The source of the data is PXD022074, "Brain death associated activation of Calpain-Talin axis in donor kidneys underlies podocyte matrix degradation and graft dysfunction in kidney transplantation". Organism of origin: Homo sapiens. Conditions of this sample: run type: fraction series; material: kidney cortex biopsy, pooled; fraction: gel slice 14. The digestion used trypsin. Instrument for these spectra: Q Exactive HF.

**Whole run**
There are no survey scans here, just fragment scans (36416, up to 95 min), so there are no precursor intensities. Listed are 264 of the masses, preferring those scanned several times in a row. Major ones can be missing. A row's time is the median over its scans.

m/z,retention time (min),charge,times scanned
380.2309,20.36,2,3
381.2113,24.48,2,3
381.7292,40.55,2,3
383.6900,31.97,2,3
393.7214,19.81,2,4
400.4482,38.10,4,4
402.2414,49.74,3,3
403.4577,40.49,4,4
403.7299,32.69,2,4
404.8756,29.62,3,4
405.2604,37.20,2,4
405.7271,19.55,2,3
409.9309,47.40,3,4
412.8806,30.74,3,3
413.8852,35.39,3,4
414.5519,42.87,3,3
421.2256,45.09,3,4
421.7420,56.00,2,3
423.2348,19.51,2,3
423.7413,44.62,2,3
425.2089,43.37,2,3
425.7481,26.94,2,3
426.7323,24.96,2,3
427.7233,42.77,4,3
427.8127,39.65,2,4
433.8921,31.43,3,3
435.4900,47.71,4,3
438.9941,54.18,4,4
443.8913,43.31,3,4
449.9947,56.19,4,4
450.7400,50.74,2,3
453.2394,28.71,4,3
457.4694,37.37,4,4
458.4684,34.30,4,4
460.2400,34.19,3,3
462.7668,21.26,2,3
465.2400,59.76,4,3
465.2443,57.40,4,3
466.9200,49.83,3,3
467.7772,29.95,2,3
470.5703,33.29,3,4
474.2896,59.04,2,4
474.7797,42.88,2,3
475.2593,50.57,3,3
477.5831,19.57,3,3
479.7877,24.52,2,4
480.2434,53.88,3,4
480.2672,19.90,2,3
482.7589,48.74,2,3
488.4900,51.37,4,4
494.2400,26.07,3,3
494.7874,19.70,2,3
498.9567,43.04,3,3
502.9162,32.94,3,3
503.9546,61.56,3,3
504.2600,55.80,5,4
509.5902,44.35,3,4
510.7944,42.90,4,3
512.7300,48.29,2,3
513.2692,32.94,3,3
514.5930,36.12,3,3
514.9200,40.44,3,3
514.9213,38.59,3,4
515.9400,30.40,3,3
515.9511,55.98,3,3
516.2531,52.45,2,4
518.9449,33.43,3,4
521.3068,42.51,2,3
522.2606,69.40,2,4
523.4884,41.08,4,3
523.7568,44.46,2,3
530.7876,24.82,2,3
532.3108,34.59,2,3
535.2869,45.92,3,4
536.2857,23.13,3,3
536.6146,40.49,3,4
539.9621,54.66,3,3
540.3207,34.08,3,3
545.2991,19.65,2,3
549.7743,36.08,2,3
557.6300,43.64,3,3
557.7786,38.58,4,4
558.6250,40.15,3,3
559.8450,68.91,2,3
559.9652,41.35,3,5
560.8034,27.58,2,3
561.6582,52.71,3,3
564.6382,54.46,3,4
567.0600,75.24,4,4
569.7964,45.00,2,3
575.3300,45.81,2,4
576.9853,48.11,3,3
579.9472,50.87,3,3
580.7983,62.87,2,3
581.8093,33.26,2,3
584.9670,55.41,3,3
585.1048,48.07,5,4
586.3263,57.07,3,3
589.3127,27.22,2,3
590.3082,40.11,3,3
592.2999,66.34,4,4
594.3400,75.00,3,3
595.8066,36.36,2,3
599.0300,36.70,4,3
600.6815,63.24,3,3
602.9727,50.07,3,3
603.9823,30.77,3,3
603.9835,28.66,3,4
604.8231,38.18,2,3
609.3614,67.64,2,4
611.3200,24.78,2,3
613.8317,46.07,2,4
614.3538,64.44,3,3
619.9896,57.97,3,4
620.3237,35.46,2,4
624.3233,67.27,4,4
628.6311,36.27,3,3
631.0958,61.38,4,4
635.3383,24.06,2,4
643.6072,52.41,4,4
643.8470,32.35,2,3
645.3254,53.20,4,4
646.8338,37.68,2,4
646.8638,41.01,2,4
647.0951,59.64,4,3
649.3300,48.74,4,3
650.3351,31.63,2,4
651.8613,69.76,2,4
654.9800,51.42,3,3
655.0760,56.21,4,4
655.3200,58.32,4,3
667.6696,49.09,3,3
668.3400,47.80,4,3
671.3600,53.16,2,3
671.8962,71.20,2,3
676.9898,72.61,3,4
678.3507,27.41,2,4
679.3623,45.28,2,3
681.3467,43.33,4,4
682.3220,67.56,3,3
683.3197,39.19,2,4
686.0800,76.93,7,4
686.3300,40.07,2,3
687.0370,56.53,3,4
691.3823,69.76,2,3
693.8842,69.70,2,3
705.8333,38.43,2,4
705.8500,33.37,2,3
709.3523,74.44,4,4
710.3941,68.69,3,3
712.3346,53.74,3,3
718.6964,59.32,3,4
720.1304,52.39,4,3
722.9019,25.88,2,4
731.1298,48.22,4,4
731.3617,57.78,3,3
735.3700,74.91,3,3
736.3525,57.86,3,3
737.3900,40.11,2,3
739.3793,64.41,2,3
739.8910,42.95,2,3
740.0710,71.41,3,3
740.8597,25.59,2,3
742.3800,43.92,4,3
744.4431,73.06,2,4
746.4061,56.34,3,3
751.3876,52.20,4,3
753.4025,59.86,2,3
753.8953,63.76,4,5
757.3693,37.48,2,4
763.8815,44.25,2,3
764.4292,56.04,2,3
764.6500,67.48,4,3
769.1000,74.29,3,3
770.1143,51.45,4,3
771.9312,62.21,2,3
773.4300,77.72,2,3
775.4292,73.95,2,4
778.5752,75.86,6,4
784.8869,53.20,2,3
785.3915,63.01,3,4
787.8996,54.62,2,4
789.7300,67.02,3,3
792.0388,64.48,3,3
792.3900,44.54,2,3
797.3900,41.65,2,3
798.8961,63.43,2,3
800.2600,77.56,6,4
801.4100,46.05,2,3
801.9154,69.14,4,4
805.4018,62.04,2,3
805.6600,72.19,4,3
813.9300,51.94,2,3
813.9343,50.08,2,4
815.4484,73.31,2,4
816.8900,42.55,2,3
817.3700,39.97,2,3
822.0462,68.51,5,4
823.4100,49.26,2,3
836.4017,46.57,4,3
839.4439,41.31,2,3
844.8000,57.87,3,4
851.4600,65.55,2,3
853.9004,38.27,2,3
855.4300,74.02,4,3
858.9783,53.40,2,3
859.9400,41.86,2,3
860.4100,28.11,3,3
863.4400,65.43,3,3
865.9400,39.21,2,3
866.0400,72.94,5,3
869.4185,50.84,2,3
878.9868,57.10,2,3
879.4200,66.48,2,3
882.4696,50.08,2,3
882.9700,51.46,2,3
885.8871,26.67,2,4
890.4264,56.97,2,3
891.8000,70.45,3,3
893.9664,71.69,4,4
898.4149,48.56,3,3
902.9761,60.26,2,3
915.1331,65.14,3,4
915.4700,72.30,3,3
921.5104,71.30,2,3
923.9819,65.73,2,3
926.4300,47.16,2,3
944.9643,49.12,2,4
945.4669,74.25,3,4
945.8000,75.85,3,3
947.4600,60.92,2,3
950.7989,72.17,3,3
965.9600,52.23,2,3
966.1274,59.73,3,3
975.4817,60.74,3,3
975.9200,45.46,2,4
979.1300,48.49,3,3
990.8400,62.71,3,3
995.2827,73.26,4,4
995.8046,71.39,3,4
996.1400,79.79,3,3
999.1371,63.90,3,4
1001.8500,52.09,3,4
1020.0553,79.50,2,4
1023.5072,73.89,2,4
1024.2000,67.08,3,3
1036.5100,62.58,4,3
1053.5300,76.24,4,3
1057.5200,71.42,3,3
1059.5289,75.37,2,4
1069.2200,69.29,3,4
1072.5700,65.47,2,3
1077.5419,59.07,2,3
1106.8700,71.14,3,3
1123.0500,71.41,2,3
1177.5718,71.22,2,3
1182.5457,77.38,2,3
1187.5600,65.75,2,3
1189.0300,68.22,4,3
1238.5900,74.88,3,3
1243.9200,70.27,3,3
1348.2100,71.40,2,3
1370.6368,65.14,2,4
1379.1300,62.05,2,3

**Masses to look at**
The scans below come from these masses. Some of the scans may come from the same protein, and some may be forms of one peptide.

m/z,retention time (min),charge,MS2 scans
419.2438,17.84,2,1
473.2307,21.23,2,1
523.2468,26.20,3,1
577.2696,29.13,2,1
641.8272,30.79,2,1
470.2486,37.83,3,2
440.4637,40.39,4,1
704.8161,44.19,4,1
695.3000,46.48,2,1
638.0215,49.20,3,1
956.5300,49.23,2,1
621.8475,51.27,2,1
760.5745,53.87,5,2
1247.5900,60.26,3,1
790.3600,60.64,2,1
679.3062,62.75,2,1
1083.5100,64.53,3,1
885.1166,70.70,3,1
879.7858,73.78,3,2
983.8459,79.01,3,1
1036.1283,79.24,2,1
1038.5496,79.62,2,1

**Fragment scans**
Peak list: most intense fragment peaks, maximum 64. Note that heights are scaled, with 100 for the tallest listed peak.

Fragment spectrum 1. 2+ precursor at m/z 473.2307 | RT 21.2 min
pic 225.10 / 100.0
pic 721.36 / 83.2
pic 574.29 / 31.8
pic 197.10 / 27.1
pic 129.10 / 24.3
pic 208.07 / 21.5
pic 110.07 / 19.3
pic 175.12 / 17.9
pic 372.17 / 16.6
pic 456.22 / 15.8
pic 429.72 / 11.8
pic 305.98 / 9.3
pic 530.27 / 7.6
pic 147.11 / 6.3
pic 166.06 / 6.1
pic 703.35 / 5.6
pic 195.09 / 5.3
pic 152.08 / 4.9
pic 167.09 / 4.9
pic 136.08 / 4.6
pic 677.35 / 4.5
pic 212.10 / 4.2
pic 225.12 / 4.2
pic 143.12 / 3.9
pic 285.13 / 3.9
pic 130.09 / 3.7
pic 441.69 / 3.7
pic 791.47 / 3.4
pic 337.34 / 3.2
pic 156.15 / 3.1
Ions assigned:
m/z 175.12: y1
m/z 574.29: y5
m/z 721.36: y6
m/z 429.72: y7²⁺
m/z 225.10: b2
m/z 372.17: b3
m/z 456.22: y4-NH3
m/z 703.35: y6-H2O
m/z 197.10: a2
m/z 212.10: internal PN
m/z 285.13: internal HF
m/z 110.07: imm(H)
Rank 1: SHFTPNSR
Conf.: 0.95
Lower-ranked matches: none
Source protein: Homogentisate 1,2-dioxygenase (HGD, Q93099)

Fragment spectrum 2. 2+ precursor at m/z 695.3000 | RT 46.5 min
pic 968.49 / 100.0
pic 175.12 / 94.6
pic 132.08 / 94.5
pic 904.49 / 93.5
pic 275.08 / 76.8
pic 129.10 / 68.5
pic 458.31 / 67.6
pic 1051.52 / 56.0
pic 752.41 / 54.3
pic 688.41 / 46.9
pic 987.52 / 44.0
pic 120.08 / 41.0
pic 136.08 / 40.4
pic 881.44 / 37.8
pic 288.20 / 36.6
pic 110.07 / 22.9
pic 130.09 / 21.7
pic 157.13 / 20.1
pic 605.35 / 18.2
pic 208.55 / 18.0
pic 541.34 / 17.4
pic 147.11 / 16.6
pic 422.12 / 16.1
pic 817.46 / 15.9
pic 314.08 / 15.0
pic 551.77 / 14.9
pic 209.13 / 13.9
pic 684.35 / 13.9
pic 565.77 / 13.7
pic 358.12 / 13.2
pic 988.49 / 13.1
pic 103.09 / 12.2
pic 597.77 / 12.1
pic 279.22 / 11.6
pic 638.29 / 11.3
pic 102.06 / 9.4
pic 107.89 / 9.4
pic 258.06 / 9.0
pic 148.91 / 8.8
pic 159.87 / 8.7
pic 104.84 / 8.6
Ions assigned:
m/z 175.12: y1
m/z 288.20: y2
m/z 458.31: y4
m/z 605.35: y5
m/z 752.41: y6
m/z 881.44: y7
m/z 968.49: y8
m/z 638.29: y10²⁺
m/z 275.08: b2
m/z 422.12: b3
m/z 688.41: y6-CH4SO
m/z 817.46: y7-CH4SO
m/z 904.49: y8-CH4SO
m/z 1051.52: y9-CH4SO
m/z 258.06: b2-NH3
m/z 358.12: b3-CH4SO
m/z 102.06: imm(E)
m/z 120.08: imm(F)
Rank 1: NC[+57.0215]M[+15.9949]SEFM[+15.9949]GLIR
Conf.: 0.99
Lower-ranked matches: none
Source protein: Homogentisate 1,2-dioxygenase (HGD, Q93099)

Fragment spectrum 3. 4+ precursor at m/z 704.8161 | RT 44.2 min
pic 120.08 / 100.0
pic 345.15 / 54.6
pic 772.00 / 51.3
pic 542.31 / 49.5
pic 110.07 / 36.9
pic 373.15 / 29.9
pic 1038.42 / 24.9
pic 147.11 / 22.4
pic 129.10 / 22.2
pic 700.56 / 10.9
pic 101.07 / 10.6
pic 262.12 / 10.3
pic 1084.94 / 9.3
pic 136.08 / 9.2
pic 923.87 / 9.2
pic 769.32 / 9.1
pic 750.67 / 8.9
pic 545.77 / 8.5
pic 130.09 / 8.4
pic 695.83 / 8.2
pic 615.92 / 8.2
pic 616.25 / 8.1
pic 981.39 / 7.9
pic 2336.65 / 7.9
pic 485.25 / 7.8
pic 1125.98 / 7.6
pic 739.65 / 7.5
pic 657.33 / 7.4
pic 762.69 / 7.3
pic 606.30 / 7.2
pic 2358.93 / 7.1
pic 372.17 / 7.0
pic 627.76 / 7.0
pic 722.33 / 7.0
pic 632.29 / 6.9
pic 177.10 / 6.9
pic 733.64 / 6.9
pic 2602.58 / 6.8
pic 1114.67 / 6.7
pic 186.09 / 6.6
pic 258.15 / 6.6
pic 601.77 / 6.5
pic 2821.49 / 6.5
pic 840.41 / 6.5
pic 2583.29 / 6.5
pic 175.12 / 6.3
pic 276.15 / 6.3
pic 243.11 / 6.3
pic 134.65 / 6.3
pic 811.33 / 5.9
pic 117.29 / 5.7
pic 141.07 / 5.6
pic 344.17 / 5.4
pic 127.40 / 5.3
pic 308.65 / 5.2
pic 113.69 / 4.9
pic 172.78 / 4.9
Ions assigned:
m/z 147.11: y1
m/z 276.15: y2
m/z 769.32: y6
m/z 981.39: y8
m/z 1038.42: y9
m/z 811.33: y14²⁺
m/z 615.92: y16³⁺
m/z 739.65: y21³⁺
m/z 772.00: y22³⁺
m/z 186.09: b2
m/z 243.11: b3
m/z 657.33: b7
m/z 722.33: b15²⁺
m/z 129.10: y1-H2O
m/z 130.09: y1-NH3
m/z 258.15: y2-H2O
m/z 627.76: y11-H2O²⁺
m/z 372.17: b4-H2O
m/z 373.15: b4-NH3
m/z 485.25: b5-H2O
m/z 840.41: b10-H2O
m/z 545.77: b12-H2O²⁺
m/z 101.07: a1
m/z 700.56: prec-NH3⁴⁺
m/z 262.12: internal GGF
m/z 110.07: imm(H)
m/z 120.08: imm(F)
Rank 1: QGGFLPGGGSLHSTM[+15.9949]TPHGPDADC[+57.0215]FEK
Conf.: 0.99
Lower-ranked matches: none
Source protein: Homogentisate 1,2-dioxygenase (HGD, Q93099)

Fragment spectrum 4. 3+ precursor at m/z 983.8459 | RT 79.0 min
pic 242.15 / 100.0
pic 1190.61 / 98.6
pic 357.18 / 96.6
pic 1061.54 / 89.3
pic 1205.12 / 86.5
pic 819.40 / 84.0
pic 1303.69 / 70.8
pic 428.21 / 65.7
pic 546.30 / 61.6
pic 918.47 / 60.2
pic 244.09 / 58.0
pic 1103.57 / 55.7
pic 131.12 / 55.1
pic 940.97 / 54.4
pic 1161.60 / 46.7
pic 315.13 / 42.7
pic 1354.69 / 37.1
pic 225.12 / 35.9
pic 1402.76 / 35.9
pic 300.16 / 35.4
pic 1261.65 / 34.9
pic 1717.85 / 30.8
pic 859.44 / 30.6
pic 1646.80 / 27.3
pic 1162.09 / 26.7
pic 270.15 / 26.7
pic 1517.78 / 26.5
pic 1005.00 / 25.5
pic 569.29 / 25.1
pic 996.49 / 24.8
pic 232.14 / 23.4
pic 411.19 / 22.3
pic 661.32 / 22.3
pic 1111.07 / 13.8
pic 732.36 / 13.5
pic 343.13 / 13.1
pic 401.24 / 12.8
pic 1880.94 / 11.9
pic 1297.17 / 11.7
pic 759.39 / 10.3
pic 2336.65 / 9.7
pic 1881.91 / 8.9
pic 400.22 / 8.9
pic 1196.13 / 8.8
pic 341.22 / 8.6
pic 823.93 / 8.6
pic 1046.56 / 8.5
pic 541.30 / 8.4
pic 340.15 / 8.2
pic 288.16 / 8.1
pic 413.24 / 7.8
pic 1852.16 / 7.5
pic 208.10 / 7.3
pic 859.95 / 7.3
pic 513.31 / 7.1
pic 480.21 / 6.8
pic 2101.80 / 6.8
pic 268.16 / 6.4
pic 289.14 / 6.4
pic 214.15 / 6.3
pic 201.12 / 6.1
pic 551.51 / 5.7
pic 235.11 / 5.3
Ions assigned:
m/z 232.14: y2
m/z 546.30: y5
m/z 661.32: y6
m/z 732.36: y7
m/z 819.40: y8
m/z 918.47: y9
m/z 1046.56: y10
m/z 1103.57: y11
m/z 1190.61: y12
m/z 1402.76: y14
m/z 1517.78: y15
m/z 759.39: y15²⁺
m/z 823.93: y16²⁺
m/z 1717.85: y17
m/z 859.44: y17²⁺
m/z 1880.94: y18
m/z 940.97: y18²⁺
m/z 1005.00: y19²⁺
m/z 1061.54: y20²⁺
m/z 1111.07: y21²⁺
m/z 1161.60: y22²⁺
m/z 1205.12: y23²⁺
m/z 1261.65: y24²⁺
m/z 1297.17: y25²⁺
m/z 1354.69: y26²⁺
m/z 242.15: b2
m/z 357.18: b3
m/z 428.21: b4
m/z 541.30: b5
m/z 1303.69: b12
m/z 1646.80: b15
m/z 996.49: y19-NH3²⁺
m/z 1196.13: y23-H2O²⁺
m/z 225.12: b2-NH3
m/z 340.15: b3-NH3
m/z 411.19: b4-NH3
m/z 214.15: a2
m/z 400.22: a4
m/z 201.12: internal LS
m/z 235.11: internal YA
m/z 244.09: internal QD
m/z 270.15: internal STV-H2O
m/z 288.16: internal STV
m/z 300.16: internal DAL
m/z 315.13: internal QDA
m/z 341.22: internal VLQ
m/z 401.24: internal LSTV
Rank 1: IQDALSTVLQYAEDVLSGKVSADNTVGR
Conf.: 0.99
Lower-ranked matches: none
Source protein: Eukaryotic translation initiation factor 3 subunit F (EIF3F, O00303)

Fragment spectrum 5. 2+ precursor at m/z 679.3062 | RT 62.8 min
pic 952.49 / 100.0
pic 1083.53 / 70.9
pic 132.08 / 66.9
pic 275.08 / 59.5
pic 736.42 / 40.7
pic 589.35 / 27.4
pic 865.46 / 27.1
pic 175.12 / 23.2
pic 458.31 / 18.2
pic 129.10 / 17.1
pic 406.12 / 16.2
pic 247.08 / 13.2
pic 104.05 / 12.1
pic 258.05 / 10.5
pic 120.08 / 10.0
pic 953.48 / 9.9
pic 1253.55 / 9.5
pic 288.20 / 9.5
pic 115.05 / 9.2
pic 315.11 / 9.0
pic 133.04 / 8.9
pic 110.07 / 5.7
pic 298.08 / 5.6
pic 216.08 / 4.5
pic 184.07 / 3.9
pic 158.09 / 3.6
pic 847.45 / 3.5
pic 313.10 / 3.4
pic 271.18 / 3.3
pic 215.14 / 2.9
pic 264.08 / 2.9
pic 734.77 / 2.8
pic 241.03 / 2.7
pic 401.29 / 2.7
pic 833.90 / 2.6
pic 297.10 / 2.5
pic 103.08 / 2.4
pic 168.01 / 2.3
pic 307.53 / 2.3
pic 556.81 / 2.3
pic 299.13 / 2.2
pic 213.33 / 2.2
Compared with scan 2, the neutral mass is about 31.99 Da lighter. Recurring here: that scan's b2, y1, y2 and y4.
Ions assigned:
m/z 175.12: y1
m/z 288.20: y2
m/z 401.29: y3
m/z 458.31: y4
m/z 589.35: y5
m/z 736.42: y6
m/z 865.46: y7
m/z 952.49: y8
m/z 1083.53: y9
m/z 275.08: b2
m/z 406.12: b3
m/z 158.09: y1-NH3
m/z 271.18: y2-NH3
m/z 847.45: y7-H2O
m/z 258.05: b2-NH3
m/z 247.08: a2
m/z 104.05: imm(M)
m/z 120.08: imm(F)
m/z 133.04: imm(C(cam))
Rank 1: NC[+57.0215]MSEFMGLIR
Conf.: 0.99
Lower-ranked matches: none
Source protein: Homogentisate 1,2-dioxygenase (HGD, Q93099)

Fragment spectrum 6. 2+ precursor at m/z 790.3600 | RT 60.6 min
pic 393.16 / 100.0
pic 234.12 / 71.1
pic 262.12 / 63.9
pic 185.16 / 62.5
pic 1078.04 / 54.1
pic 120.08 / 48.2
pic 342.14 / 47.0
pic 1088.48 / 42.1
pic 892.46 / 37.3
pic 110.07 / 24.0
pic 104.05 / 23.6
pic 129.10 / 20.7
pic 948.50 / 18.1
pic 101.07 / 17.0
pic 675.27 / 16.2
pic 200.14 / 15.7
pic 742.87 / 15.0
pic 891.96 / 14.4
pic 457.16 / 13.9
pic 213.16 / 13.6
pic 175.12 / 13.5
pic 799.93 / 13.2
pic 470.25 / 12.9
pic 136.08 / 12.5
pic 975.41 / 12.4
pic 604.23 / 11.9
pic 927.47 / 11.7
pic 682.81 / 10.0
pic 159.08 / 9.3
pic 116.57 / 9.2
Ions assigned:
m/z 342.14: y3
m/z 457.16: y4
m/z 604.23: y5
m/z 675.27: y6
m/z 975.41: y9
m/z 262.12: b2
m/z 393.16: b3
m/z 234.12: a2
m/z 185.16: internal VI-CO
m/z 213.16: internal VI
m/z 104.05: imm(M)
m/z 110.07: imm(H)
m/z 120.08: imm(F)
Rank 1: NFMVINSVAFDHAD
Conf.: 0.99
Lower-ranked matches: none
Source protein: Homogentisate 1,2-dioxygenase (HGD, Q93099)

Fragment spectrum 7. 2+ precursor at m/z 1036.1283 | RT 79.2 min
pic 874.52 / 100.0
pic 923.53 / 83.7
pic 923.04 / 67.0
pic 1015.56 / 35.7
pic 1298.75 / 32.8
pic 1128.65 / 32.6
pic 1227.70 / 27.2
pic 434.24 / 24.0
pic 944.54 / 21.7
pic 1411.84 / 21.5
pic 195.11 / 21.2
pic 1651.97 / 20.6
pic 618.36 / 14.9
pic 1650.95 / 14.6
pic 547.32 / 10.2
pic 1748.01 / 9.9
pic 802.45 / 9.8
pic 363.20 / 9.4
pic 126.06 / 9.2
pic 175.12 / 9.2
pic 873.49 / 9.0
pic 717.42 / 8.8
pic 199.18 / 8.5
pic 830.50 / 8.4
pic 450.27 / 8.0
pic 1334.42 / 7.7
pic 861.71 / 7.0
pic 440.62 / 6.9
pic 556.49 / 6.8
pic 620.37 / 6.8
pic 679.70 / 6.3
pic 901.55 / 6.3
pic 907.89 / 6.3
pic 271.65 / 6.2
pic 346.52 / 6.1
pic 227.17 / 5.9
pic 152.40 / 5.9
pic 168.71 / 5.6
Ions assigned:
m/z 175.12: y1
m/z 802.45: y7
m/z 873.49: y8
m/z 944.54: y9
m/z 1015.56: y10
m/z 1128.65: y11
m/z 1227.70: y12
m/z 1298.75: y13
m/z 1411.84: y14
m/z 1650.95: y17
m/z 1748.01: y18
m/z 874.52: y18²⁺
m/z 923.04: y19²⁺
m/z 227.17: b2
m/z 199.18: a2
m/z 195.11: internal PP
m/z 363.20: internal PPPA
m/z 434.24: internal PPPAA
m/z 547.32: internal PPPAAL
m/z 923.53: y19²⁺+i
Rank 1: LLPPPAALAVLAAAGWIALSR
Conf.: 0.99
Lower-ranked matches: none
Source protein: 11-beta-hydroxysteroid dehydrogenase type 2 (HSD11B2, P80365)

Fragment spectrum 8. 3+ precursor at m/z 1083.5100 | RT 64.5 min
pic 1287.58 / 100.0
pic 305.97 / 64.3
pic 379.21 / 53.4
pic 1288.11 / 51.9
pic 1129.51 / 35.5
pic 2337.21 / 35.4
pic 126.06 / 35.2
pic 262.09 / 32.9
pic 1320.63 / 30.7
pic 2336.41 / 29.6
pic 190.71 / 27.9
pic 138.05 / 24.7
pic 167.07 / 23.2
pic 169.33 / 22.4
Ions assigned:
m/z 379.21: y3
m/z 1129.51: y10
m/z 1287.58: y23²⁺
m/z 262.09: b2
Rank 1: TC[+57.0215]IDALPLTMNSSEKQETVC[+57.0215]IFGTGDFGR isolated at M+1
Conf.: 0.50
Lower-ranked matches: TC[+57.0215]IDALPLTMN[+0.9840]SSEKQETVC[+57.0215]IFGTGDFGR [0.05]; none of these [0.45]
Deamidation and a 13C precursor both add about 1 Da.
Source protein: Metalloreductase STEAP4 (STEAP4, Q687X5), if the peptide is right

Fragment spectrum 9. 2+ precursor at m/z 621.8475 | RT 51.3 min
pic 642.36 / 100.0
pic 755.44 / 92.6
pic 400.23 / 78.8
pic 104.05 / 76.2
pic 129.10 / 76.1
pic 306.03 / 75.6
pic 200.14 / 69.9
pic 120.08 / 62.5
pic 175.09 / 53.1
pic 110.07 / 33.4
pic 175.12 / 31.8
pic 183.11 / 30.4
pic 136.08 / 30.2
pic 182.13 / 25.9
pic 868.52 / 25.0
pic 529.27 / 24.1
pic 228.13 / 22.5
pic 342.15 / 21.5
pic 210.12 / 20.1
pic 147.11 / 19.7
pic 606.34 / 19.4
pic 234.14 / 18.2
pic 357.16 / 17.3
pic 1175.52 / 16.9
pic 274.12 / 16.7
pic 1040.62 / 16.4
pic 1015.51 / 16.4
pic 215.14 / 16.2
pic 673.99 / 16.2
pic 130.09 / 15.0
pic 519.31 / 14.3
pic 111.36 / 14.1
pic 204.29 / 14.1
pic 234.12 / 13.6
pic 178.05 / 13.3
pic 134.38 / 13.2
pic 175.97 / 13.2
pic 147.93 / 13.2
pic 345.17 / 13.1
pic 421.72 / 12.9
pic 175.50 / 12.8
Ions assigned:
m/z 175.12: y1
m/z 400.23: y4
m/z 529.27: y5
m/z 642.36: y6
m/z 755.44: y7
m/z 868.52: y8
m/z 1040.62: y10
m/z 274.12: b3
m/z 357.16: b4-H2O
m/z 175.09: a2
m/z 104.05: imm(M)
Rank 1: MAATLILEPAGR
Conf.: 0.99
Lower-ranked matches: none
Source protein: Acyl-coenzyme A thioesterase 2, mitochondrial (ACOT2, P49753) (or a close relative)

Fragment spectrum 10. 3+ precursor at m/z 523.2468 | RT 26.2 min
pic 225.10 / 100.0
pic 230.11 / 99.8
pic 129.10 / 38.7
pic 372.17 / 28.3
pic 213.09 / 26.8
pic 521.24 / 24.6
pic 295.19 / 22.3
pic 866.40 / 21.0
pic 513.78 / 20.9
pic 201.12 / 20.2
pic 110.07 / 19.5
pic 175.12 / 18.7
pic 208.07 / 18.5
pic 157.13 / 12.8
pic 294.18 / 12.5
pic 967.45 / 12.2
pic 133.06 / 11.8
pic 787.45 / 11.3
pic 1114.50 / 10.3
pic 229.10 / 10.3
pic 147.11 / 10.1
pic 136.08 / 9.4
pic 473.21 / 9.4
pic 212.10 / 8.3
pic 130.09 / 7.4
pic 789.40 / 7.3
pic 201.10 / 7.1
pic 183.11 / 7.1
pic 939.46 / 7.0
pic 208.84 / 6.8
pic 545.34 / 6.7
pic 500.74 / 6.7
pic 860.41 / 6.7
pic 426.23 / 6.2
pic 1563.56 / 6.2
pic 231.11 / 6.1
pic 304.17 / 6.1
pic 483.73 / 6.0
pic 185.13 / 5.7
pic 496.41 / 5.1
Ions assigned:
m/z 133.06: y1
m/z 230.11: y2
m/z 225.10: b2
m/z 372.17: b3
m/z 473.21: b4
m/z 521.24: b9²⁺
m/z 212.10: y2-H2O
m/z 213.09: y2-NH3
m/z 866.40: y8-H2O
m/z 110.07: imm(H)
m/z 231.11: y2+i
Rank 1: SHFTPNSRNPAEPN
Conf.: 0.90
Lower-ranked matches: none
Source protein: Homogentisate 1,2-dioxygenase (HGD, Q93099)

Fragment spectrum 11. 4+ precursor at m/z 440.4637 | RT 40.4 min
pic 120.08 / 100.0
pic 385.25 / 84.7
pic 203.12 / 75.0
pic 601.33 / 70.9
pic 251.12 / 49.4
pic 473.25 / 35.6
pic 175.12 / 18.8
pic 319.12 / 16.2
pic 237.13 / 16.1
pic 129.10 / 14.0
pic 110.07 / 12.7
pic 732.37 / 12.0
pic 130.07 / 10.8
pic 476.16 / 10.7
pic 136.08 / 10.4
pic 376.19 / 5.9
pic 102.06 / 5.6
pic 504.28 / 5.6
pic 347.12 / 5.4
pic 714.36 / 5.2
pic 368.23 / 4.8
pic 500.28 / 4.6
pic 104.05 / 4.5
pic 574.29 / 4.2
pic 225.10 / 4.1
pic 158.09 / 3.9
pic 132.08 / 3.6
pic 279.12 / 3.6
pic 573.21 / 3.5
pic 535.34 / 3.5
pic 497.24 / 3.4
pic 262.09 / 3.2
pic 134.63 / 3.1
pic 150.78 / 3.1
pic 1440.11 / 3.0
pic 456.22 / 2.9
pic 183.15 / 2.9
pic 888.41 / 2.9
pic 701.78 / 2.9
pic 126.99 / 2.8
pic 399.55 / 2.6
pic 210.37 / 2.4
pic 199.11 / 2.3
Ions assigned:
m/z 175.12: y1
m/z 376.19: y3
m/z 473.25: y4
m/z 237.13: y4²⁺
m/z 574.29: y5
m/z 347.12: b2
m/z 476.16: b3
m/z 573.21: b4
m/z 158.09: y1-NH3
m/z 456.22: y4-NH3
m/z 319.12: a2
m/z 102.06: imm(E)
m/z 110.07: imm(H)
m/z 120.08: imm(F)
Rank 1: C[+57.0215]WEPLKSHFTPNSR
Conf.: 0.99
Lower-ranked matches: none
Source protein: Homogentisate 1,2-dioxygenase (HGD, Q93099)

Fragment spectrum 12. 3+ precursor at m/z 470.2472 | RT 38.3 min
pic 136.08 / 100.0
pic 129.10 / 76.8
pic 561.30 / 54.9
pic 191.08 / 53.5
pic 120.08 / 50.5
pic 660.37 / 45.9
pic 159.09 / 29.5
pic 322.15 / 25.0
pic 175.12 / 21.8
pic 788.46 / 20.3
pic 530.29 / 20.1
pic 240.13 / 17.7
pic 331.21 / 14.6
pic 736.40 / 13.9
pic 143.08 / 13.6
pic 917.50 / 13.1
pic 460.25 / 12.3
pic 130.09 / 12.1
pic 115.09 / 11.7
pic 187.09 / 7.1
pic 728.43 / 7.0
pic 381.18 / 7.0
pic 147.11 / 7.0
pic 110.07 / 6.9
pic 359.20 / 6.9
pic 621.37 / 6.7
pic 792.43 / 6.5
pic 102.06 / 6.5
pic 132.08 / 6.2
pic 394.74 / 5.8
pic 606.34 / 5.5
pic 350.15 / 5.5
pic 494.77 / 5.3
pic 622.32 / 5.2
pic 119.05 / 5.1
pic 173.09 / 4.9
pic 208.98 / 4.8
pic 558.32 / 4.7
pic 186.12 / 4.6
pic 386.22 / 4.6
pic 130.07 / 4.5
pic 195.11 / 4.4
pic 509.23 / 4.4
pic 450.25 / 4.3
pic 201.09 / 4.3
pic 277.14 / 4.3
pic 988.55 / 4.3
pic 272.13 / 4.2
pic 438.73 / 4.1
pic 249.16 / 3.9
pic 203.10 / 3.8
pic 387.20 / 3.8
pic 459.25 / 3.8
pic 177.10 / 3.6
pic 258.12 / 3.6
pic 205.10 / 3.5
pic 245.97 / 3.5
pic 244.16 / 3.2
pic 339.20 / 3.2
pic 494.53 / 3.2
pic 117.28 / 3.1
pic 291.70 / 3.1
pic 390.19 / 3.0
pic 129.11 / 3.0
Ions assigned:
m/z 175.12: y1
m/z 331.21: y3
m/z 460.25: y4
m/z 561.30: y5
m/z 660.37: y6
m/z 788.46: y7
m/z 394.74: y7²⁺
m/z 917.50: y8
m/z 459.25: y8²⁺
m/z 988.55: y9
m/z 494.77: y9²⁺
m/z 530.29: y10²⁺
m/z 350.15: b2
m/z 386.22: y7-NH3²⁺
m/z 450.25: y8-H2O²⁺
m/z 322.15: a2
m/z 115.09: internal AA-CO
m/z 143.08: internal AA
m/z 173.09: internal AE-CO
m/z 201.09: internal AE
m/z 272.13: internal AAE
m/z 102.06: imm(E)
m/z 129.11: imm(R)
m/z 136.08: imm(Y)
m/z 159.09: imm(W)
Rank 1: YWAAEKVTEGVR
Conf.: 0.99
Lower-ranked matches: none
Source protein: Secernin-1 (SCRN1, Q12765)

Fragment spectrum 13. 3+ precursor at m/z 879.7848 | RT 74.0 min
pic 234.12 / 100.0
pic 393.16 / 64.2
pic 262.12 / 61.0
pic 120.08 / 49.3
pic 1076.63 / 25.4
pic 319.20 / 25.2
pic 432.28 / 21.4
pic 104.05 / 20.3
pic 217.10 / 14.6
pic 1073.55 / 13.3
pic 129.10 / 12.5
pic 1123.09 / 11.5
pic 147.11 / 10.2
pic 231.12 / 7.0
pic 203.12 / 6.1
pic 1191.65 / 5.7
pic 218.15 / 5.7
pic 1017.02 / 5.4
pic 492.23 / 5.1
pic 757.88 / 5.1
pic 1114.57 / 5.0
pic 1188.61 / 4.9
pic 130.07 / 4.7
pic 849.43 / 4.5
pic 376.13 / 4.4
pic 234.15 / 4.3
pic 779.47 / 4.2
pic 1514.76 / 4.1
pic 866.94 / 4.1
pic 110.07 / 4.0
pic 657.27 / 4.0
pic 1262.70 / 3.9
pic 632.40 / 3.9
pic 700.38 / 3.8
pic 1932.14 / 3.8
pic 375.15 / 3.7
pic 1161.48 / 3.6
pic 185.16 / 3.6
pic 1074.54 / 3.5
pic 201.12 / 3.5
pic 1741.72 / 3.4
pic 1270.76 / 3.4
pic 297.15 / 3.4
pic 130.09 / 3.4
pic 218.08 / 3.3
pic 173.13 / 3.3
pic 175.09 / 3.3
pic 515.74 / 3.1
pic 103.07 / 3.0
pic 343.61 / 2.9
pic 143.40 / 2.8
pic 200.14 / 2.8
Against scan 6, this peptide measures about 1057.63 Da heavier. Recurring here: that scan's b2 and b3. Moved by the same mass: that scan's y4 to 1514.76 (y14 here).
Ions assigned:
m/z 147.11: y1
m/z 218.15: y2
m/z 319.20: y3
m/z 432.28: y4
m/z 632.40: y6
m/z 779.47: y7
m/z 1076.63: y10
m/z 1191.65: y11
m/z 1262.70: y12
m/z 700.38: y13²⁺
m/z 1514.76: y14
m/z 866.94: y16²⁺
m/z 1017.02: y19²⁺
m/z 1073.55: y20²⁺
m/z 1123.09: y21²⁺
m/z 1188.61: y22²⁺
m/z 262.12: b2
m/z 393.16: b3
m/z 492.23: b4
m/z 129.10: y1-H2O
m/z 130.09: y1-NH3
m/z 200.14: y2-H2O
m/z 201.12: y2-NH3
m/z 1114.57: y21-NH3²⁺
m/z 375.15: b3-H2O
m/z 376.13: b3-NH3
m/z 234.12: a2
m/z 203.12: internal MV-CO
m/z 231.12: internal MV
m/z 104.05: imm(M)
m/z 110.07: imm(H)
m/z 120.08: imm(F)
Rank 1: NFMVINSVAFDHADPSIFTVLTAK
Conf.: 0.99
Lower-ranked matches: none
Source protein: Homogentisate 1,2-dioxygenase (HGD, Q93099)

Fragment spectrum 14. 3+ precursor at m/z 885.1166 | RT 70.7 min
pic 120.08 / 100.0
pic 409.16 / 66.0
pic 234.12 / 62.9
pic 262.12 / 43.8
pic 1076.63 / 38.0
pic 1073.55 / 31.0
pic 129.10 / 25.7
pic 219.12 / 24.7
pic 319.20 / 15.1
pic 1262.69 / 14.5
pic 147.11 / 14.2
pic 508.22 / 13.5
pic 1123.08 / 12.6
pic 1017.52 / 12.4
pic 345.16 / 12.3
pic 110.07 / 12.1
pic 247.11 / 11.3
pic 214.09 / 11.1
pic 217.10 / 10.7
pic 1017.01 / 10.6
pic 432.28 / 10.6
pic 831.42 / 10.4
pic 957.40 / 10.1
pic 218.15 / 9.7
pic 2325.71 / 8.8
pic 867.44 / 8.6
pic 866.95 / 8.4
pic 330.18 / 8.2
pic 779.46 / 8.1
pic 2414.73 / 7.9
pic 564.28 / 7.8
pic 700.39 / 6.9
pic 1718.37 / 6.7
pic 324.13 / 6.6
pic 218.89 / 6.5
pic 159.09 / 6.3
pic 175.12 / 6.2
Relative to scan 13, this peptide measures about 16.00 Da heavier. Shared peaks include scan 13's y7, y10, y12, y13²⁺, y16²⁺, y19²⁺, y20²⁺ and y21²⁺. Shifted by that mass: that scan's b3 to 409.16, b4 to 508.22.
Ions assigned:
m/z 147.11: y1
m/z 218.15: y2
m/z 319.20: y3
m/z 432.28: y4
m/z 779.46: y7
m/z 1076.63: y10
m/z 1262.69: y12
m/z 700.39: y13²⁺
m/z 831.42: y15²⁺
m/z 866.95: y16²⁺
m/z 1017.01: y19²⁺
m/z 1073.55: y20²⁺
m/z 1123.08: y21²⁺
m/z 262.12: b2
m/z 409.16: b3
m/z 508.22: b4
m/z 129.10: y1-H2O
m/z 345.16: b3-CH4SO
m/z 234.12: a2
m/z 219.12: internal M[+15.9949]V-CO
m/z 247.11: internal M[+15.9949]V
m/z 324.13: internal DHA
m/z 110.07: imm(H)
m/z 120.08: imm(F)
Rank 1: NFM[+15.9949]VINSVAFDHADPSIFTVLTAK
Conf.: 0.99
Lower-ranked matches: none
Source protein: Homogentisate 1,2-dioxygenase (HGD, Q93099)

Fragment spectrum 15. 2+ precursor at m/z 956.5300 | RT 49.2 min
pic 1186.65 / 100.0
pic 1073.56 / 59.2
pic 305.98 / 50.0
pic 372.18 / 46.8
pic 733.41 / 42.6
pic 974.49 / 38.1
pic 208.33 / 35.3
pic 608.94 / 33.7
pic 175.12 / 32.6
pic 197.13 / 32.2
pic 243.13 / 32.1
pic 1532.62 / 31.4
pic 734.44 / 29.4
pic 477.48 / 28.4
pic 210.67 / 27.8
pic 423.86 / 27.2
Ions assigned:
m/z 175.12: y1
m/z 974.49: y8
m/z 1073.56: y9
m/z 1186.65: y10
m/z 243.13: b2
m/z 372.18: b3
Rank 1: IEELQLIVNDKSQNLR
Conf.: 0.90
Lower-ranked matches: none
Source protein: 26S proteasome regulatory subunit 8 (PSMC5, P62195)

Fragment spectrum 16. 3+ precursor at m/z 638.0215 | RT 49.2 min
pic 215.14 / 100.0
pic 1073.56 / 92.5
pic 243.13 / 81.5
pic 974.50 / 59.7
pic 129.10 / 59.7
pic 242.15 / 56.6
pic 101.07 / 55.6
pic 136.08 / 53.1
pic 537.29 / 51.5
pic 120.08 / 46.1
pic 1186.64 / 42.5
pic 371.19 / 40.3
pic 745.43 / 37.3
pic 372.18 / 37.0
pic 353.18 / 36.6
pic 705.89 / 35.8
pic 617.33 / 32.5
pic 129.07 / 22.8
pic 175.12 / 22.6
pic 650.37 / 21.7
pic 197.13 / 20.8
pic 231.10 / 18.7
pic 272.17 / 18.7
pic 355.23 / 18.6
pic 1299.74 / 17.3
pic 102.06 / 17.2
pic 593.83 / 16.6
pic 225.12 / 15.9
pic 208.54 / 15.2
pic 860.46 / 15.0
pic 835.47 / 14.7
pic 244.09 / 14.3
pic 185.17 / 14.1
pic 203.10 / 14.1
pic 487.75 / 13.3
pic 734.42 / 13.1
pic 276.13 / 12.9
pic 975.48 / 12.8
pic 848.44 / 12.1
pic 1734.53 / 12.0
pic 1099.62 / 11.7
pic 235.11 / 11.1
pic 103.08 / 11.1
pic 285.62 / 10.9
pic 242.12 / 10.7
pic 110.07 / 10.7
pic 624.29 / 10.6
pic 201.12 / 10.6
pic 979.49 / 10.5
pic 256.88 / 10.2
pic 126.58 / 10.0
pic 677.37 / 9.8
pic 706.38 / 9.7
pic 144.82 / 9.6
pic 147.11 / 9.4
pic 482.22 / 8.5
The same neutral mass as scan 15, in a different charge state and at about the same time. The peaks in common include scan 15's b2, b3, y1, y8, y9 and y10.
Ions assigned:
m/z 175.12: y1
m/z 617.33: y5
m/z 745.43: y6
m/z 860.46: y7
m/z 974.50: y8
m/z 487.75: y8²⁺
m/z 1073.56: y9
m/z 537.29: y9²⁺
m/z 1186.64: y10
m/z 593.83: y10²⁺
m/z 1299.74: y11
m/z 650.37: y11²⁺
m/z 835.47: y14²⁺
m/z 243.13: b2
m/z 372.18: b3
m/z 705.89: y12-NH3²⁺
m/z 225.12: b2-H2O
m/z 215.14: a2
m/z 242.15: internal LQ
m/z 353.18: internal ELQ-H2O
m/z 371.19: internal ELQ
m/z 101.07: imm(Q)
m/z 102.06: imm(E)
Rank 1: IEELQLIVNDKSQNLR
Conf.: 0.99
Lower-ranked matches: none
Source protein: 26S proteasome regulatory subunit 8 (PSMC5, P62195)

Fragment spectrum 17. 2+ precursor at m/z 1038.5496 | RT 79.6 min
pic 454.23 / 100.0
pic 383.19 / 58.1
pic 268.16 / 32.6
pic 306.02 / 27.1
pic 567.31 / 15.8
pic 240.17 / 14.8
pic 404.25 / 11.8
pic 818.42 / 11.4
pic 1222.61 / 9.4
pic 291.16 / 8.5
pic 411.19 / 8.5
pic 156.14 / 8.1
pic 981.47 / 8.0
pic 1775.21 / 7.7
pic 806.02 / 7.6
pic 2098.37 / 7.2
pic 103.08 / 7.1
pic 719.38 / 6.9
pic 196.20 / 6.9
Ions assigned:
m/z 291.16: y3
m/z 404.25: y4
m/z 818.42: y8
m/z 268.16: b2
m/z 383.19: b3
m/z 454.23: b4
m/z 567.31: b5
m/z 240.17: a2
Rank 1: [+26.0157]-IQDALSTVLQYAEDVLSGK
Conf.: 0.40
Lower-ranked matches: none of these [0.60]
Source protein: Eukaryotic translation initiation factor 3 subunit F (EIF3F, O00303), if the peptide is right

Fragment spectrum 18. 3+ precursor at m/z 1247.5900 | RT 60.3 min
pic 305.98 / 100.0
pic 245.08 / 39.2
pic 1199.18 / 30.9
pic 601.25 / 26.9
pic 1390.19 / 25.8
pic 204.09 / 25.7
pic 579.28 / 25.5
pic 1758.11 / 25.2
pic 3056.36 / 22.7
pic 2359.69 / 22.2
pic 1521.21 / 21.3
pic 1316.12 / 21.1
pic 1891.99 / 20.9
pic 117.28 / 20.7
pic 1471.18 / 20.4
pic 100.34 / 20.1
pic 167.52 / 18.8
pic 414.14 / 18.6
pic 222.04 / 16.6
Ions assigned:
m/z 1316.12: y23²⁺
m/z 1471.18: y25²⁺
m/z 245.08: b2
m/z 601.25: b5
Rank 1: DEVQEVVYFSAADHEPESKVEC[+57.0215]TYISIDQVPR isolated at M+1
Conf.: 0.60
Lower-ranked matches: none of these [0.40]
Source protein: Secernin-1 (SCRN1, Q12765), if the peptide is right

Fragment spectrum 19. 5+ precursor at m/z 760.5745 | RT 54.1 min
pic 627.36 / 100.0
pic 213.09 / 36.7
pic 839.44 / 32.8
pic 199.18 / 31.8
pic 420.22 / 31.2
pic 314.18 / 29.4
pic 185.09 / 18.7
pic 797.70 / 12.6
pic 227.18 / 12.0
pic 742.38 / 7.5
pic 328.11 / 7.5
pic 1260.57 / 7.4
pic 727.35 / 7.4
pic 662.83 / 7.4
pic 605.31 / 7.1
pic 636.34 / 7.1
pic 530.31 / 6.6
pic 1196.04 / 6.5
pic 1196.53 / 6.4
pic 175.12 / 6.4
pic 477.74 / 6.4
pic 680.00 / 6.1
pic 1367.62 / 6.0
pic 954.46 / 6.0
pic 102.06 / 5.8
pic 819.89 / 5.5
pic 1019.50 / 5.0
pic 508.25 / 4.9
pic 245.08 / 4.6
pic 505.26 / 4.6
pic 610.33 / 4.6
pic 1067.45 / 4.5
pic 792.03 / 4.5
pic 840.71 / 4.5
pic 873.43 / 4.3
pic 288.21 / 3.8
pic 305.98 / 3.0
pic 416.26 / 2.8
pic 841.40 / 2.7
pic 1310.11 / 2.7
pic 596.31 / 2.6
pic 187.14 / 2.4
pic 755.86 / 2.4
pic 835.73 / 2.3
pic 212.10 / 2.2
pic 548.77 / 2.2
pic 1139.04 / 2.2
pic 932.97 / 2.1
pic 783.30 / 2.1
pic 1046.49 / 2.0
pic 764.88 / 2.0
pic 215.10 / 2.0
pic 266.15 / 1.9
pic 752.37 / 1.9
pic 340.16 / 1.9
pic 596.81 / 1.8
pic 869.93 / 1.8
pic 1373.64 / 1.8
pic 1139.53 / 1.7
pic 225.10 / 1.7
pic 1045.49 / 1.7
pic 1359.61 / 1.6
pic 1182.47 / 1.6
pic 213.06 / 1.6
Ions assigned:
m/z 175.12: y1
m/z 288.21: y2
m/z 416.26: y3
m/z 530.31: y4
m/z 627.36: y5
m/z 314.18: y5²⁺
m/z 742.38: y6
m/z 839.44: y7
m/z 420.22: y7²⁺
m/z 954.46: y8
m/z 477.74: y8²⁺
m/z 227.18: b2
m/z 932.97: b17²⁺
m/z 610.33: y5-NH3
m/z 199.18: a2
m/z 185.09: internal PS
m/z 212.10: internal PN
m/z 213.09: internal DP
m/z 215.10: internal VD
m/z 225.10: internal SH
m/z 245.08: internal DE
m/z 328.11: internal DPD
m/z 340.16: internal PNQ
m/z 508.25: internal PSVSH
m/z 636.34: internal PSVSHK
m/z 102.06: imm(E)
Rank 1: ILPSVSHKPFESIDEGQVTHNWDEVDPDPNQLR
Conf.: 0.90
Lower-ranked matches: none
Source protein: Homogentisate 1,2-dioxygenase (HGD, Q93099)

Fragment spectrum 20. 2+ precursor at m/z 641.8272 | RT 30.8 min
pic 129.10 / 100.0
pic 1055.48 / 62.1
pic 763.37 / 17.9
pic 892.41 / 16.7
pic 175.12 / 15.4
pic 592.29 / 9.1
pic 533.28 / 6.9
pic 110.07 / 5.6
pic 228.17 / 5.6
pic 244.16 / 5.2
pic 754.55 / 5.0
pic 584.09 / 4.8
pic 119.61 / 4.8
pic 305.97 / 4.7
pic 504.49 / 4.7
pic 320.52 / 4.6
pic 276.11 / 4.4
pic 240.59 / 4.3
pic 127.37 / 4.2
Ions assigned:
m/z 175.12: y1
m/z 1055.48: y7
m/z 228.17: b2
Rank 1: KVIC[+57.0215]QYC[+57.0215]RR
Conf.: 0.90
Lower-ranked matches: none
Source protein: Zinc finger protein 292 (ZNF292, O60281)

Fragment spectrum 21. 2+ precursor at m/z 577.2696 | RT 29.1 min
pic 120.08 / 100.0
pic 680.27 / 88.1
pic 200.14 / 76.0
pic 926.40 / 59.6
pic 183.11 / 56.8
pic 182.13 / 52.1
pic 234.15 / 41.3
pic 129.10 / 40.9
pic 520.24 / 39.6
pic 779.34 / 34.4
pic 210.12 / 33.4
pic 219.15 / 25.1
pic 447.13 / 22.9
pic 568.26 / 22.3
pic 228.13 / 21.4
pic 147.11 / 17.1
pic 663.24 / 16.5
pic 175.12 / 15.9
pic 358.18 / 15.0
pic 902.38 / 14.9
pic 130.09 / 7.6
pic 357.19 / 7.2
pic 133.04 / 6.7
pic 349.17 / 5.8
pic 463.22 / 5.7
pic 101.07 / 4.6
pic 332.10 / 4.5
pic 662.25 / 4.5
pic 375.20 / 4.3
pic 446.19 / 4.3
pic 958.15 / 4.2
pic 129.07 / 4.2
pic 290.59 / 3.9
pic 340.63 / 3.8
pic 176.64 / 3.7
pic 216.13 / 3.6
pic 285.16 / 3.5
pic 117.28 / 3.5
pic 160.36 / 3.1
Ions assigned:
m/z 147.11: y1
m/z 234.15: y2
m/z 349.17: y3
m/z 463.22: y4
m/z 520.24: y5
m/z 680.27: y6
m/z 340.63: y6²⁺
m/z 779.34: y7
m/z 926.40: y8
m/z 228.13: b2
m/z 375.20: b3
m/z 129.10: y1-H2O
m/z 130.09: y1-NH3
m/z 216.13: y2-H2O
m/z 446.19: y4-NH3
m/z 663.24: y6-NH3
m/z 210.12: b2-H2O
m/z 357.19: b3-H2O
m/z 358.18: b3-NH3
m/z 902.38: b8-H2O
m/z 101.07: a1
m/z 200.14: a2
m/z 568.26: prec-H2O²⁺
m/z 447.13: internal C[+57.0215]GND
m/z 120.08: imm(F)
m/z 133.04: imm(C(cam))
Rank 1: QVFVC[+57.0215]GNDSK
Conf.: 0.99
Lower-ranked matches: none
Source protein: Metalloreductase STEAP4 (STEAP4, Q687X5)

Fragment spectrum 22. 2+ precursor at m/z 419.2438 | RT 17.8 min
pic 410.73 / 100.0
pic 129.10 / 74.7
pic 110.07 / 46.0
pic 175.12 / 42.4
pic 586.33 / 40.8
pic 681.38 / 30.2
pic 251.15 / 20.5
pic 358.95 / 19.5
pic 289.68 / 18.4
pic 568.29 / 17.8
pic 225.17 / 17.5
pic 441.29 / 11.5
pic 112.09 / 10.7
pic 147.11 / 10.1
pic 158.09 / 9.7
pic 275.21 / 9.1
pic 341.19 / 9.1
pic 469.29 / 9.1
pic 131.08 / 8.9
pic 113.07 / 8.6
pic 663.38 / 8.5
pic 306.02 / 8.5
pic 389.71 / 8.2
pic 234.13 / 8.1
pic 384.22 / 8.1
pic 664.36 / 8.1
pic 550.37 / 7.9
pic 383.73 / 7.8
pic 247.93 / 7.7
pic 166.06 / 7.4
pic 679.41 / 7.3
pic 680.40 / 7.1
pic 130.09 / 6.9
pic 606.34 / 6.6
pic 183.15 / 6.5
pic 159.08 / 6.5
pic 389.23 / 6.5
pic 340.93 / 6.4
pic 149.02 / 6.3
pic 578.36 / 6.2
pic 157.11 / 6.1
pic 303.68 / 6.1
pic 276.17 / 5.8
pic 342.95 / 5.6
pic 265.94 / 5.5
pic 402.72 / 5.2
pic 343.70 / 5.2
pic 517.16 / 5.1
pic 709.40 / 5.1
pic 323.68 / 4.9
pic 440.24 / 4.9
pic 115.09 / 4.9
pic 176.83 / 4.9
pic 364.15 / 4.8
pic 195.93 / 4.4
Ions assigned:
m/z 175.12: y1
m/z 440.24: y4
m/z 568.29: y5
m/z 681.38: y6
m/z 341.19: y6²⁺
m/z 469.29: b4
m/z 606.34: b5
m/z 303.68: b5²⁺
m/z 663.38: b6
m/z 157.11: y1-H2O
m/z 158.09: y1-NH3
m/z 664.36: y6-NH3
m/z 323.68: b6-NH3²⁺
m/z 441.29: a4
m/z 410.73: prec-NH3²⁺
m/z 110.07: imm(H)
m/z 112.09: imm(R-NH3)
Rank 1: RLQAHGR
Conf.: 0.99
Lower-ranked matches: none
Source protein: Acyl-coenzyme A thioesterase 2, mitochondrial (ACOT2, P49753) (or a close relative)

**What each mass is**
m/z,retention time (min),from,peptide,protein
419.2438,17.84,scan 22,RLQAHGR,ACOT2 (or a close relative)
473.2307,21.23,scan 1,SHFTPNSR,HGD
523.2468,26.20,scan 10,SHFTPNSRNPAEPN,HGD
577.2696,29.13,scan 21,QVFVC[+57.0215]GNDSK,STEAP4
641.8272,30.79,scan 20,KVIC[+57.0215]QYC[+57.0215]RR,ZNF292
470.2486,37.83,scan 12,YWAAEKVTEGVR,SCRN1
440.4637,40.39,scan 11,C[+57.0215]WEPLKSHFTPNSR,HGD
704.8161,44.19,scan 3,QGGFLPGGGSLHSTM[+15.9949]TPHGPDADC[+57.0215]FEK,HGD
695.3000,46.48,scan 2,NC[+57.0215]M[+15.9949]SEFM[+15.9949]GLIR,HGD
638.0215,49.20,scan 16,IEELQLIVNDKSQNLR,PSMC5
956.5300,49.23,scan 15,IEELQLIVNDKSQNLR,PSMC5
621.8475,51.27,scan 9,MAATLILEPAGR,ACOT2 (or a close relative)
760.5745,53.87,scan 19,ILPSVSHKPFESIDEGQVTHNWDEVDPDPNQLR,HGD
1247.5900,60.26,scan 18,DEVQEVVYFSAADHEPESKVEC[+57.0215]TYISIDQVPR isolated at M+1 (uncertain),"SCRN1, if the peptide is right"
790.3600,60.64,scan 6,NFMVINSVAFDHAD,HGD
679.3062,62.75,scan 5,NC[+57.0215]MSEFMGLIR,HGD
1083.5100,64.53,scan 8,TC[+57.0215]IDALPLTMNSSEKQETVC[+57.0215]IFGTGDFGR isolated at M+1 (uncertain),"STEAP4, if the peptide is right"
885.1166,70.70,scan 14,NFM[+15.9949]VINSVAFDHADPSIFTVLTAK,HGD
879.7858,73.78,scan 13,NFMVINSVAFDHADPSIFTVLTAK,HGD
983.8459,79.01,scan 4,IQDALSTVLQYAEDVLSGKVSADNTVGR,EIF3F
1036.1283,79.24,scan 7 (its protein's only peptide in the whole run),LLPPPAALAVLAAAGWIALSR,HSD11B2 (rests on one peptide)
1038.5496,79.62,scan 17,[+26.0157]-IQDALSTVLQYAEDVLSGK (only a guess),"EIF3F, if the peptide is right"

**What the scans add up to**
- Scans 1, 2, 3, 5, 6, 10, 11, 13, 14 and 19: 8 peptides of Homogentisate 1,2-dioxygenase (HGD, Q93099). These scans cover residues 64-96, 281-304, 337-347, 354-380 and 426-445 of its 445 residues.
- Scans 9 and 22: 2 peptides of Acyl-coenzyme A thioesterase 2, mitochondrial (ACOT2, P49753). These scans cover residues 63-74 and 403-409 of its 483 residues. Each could also come from a close relative.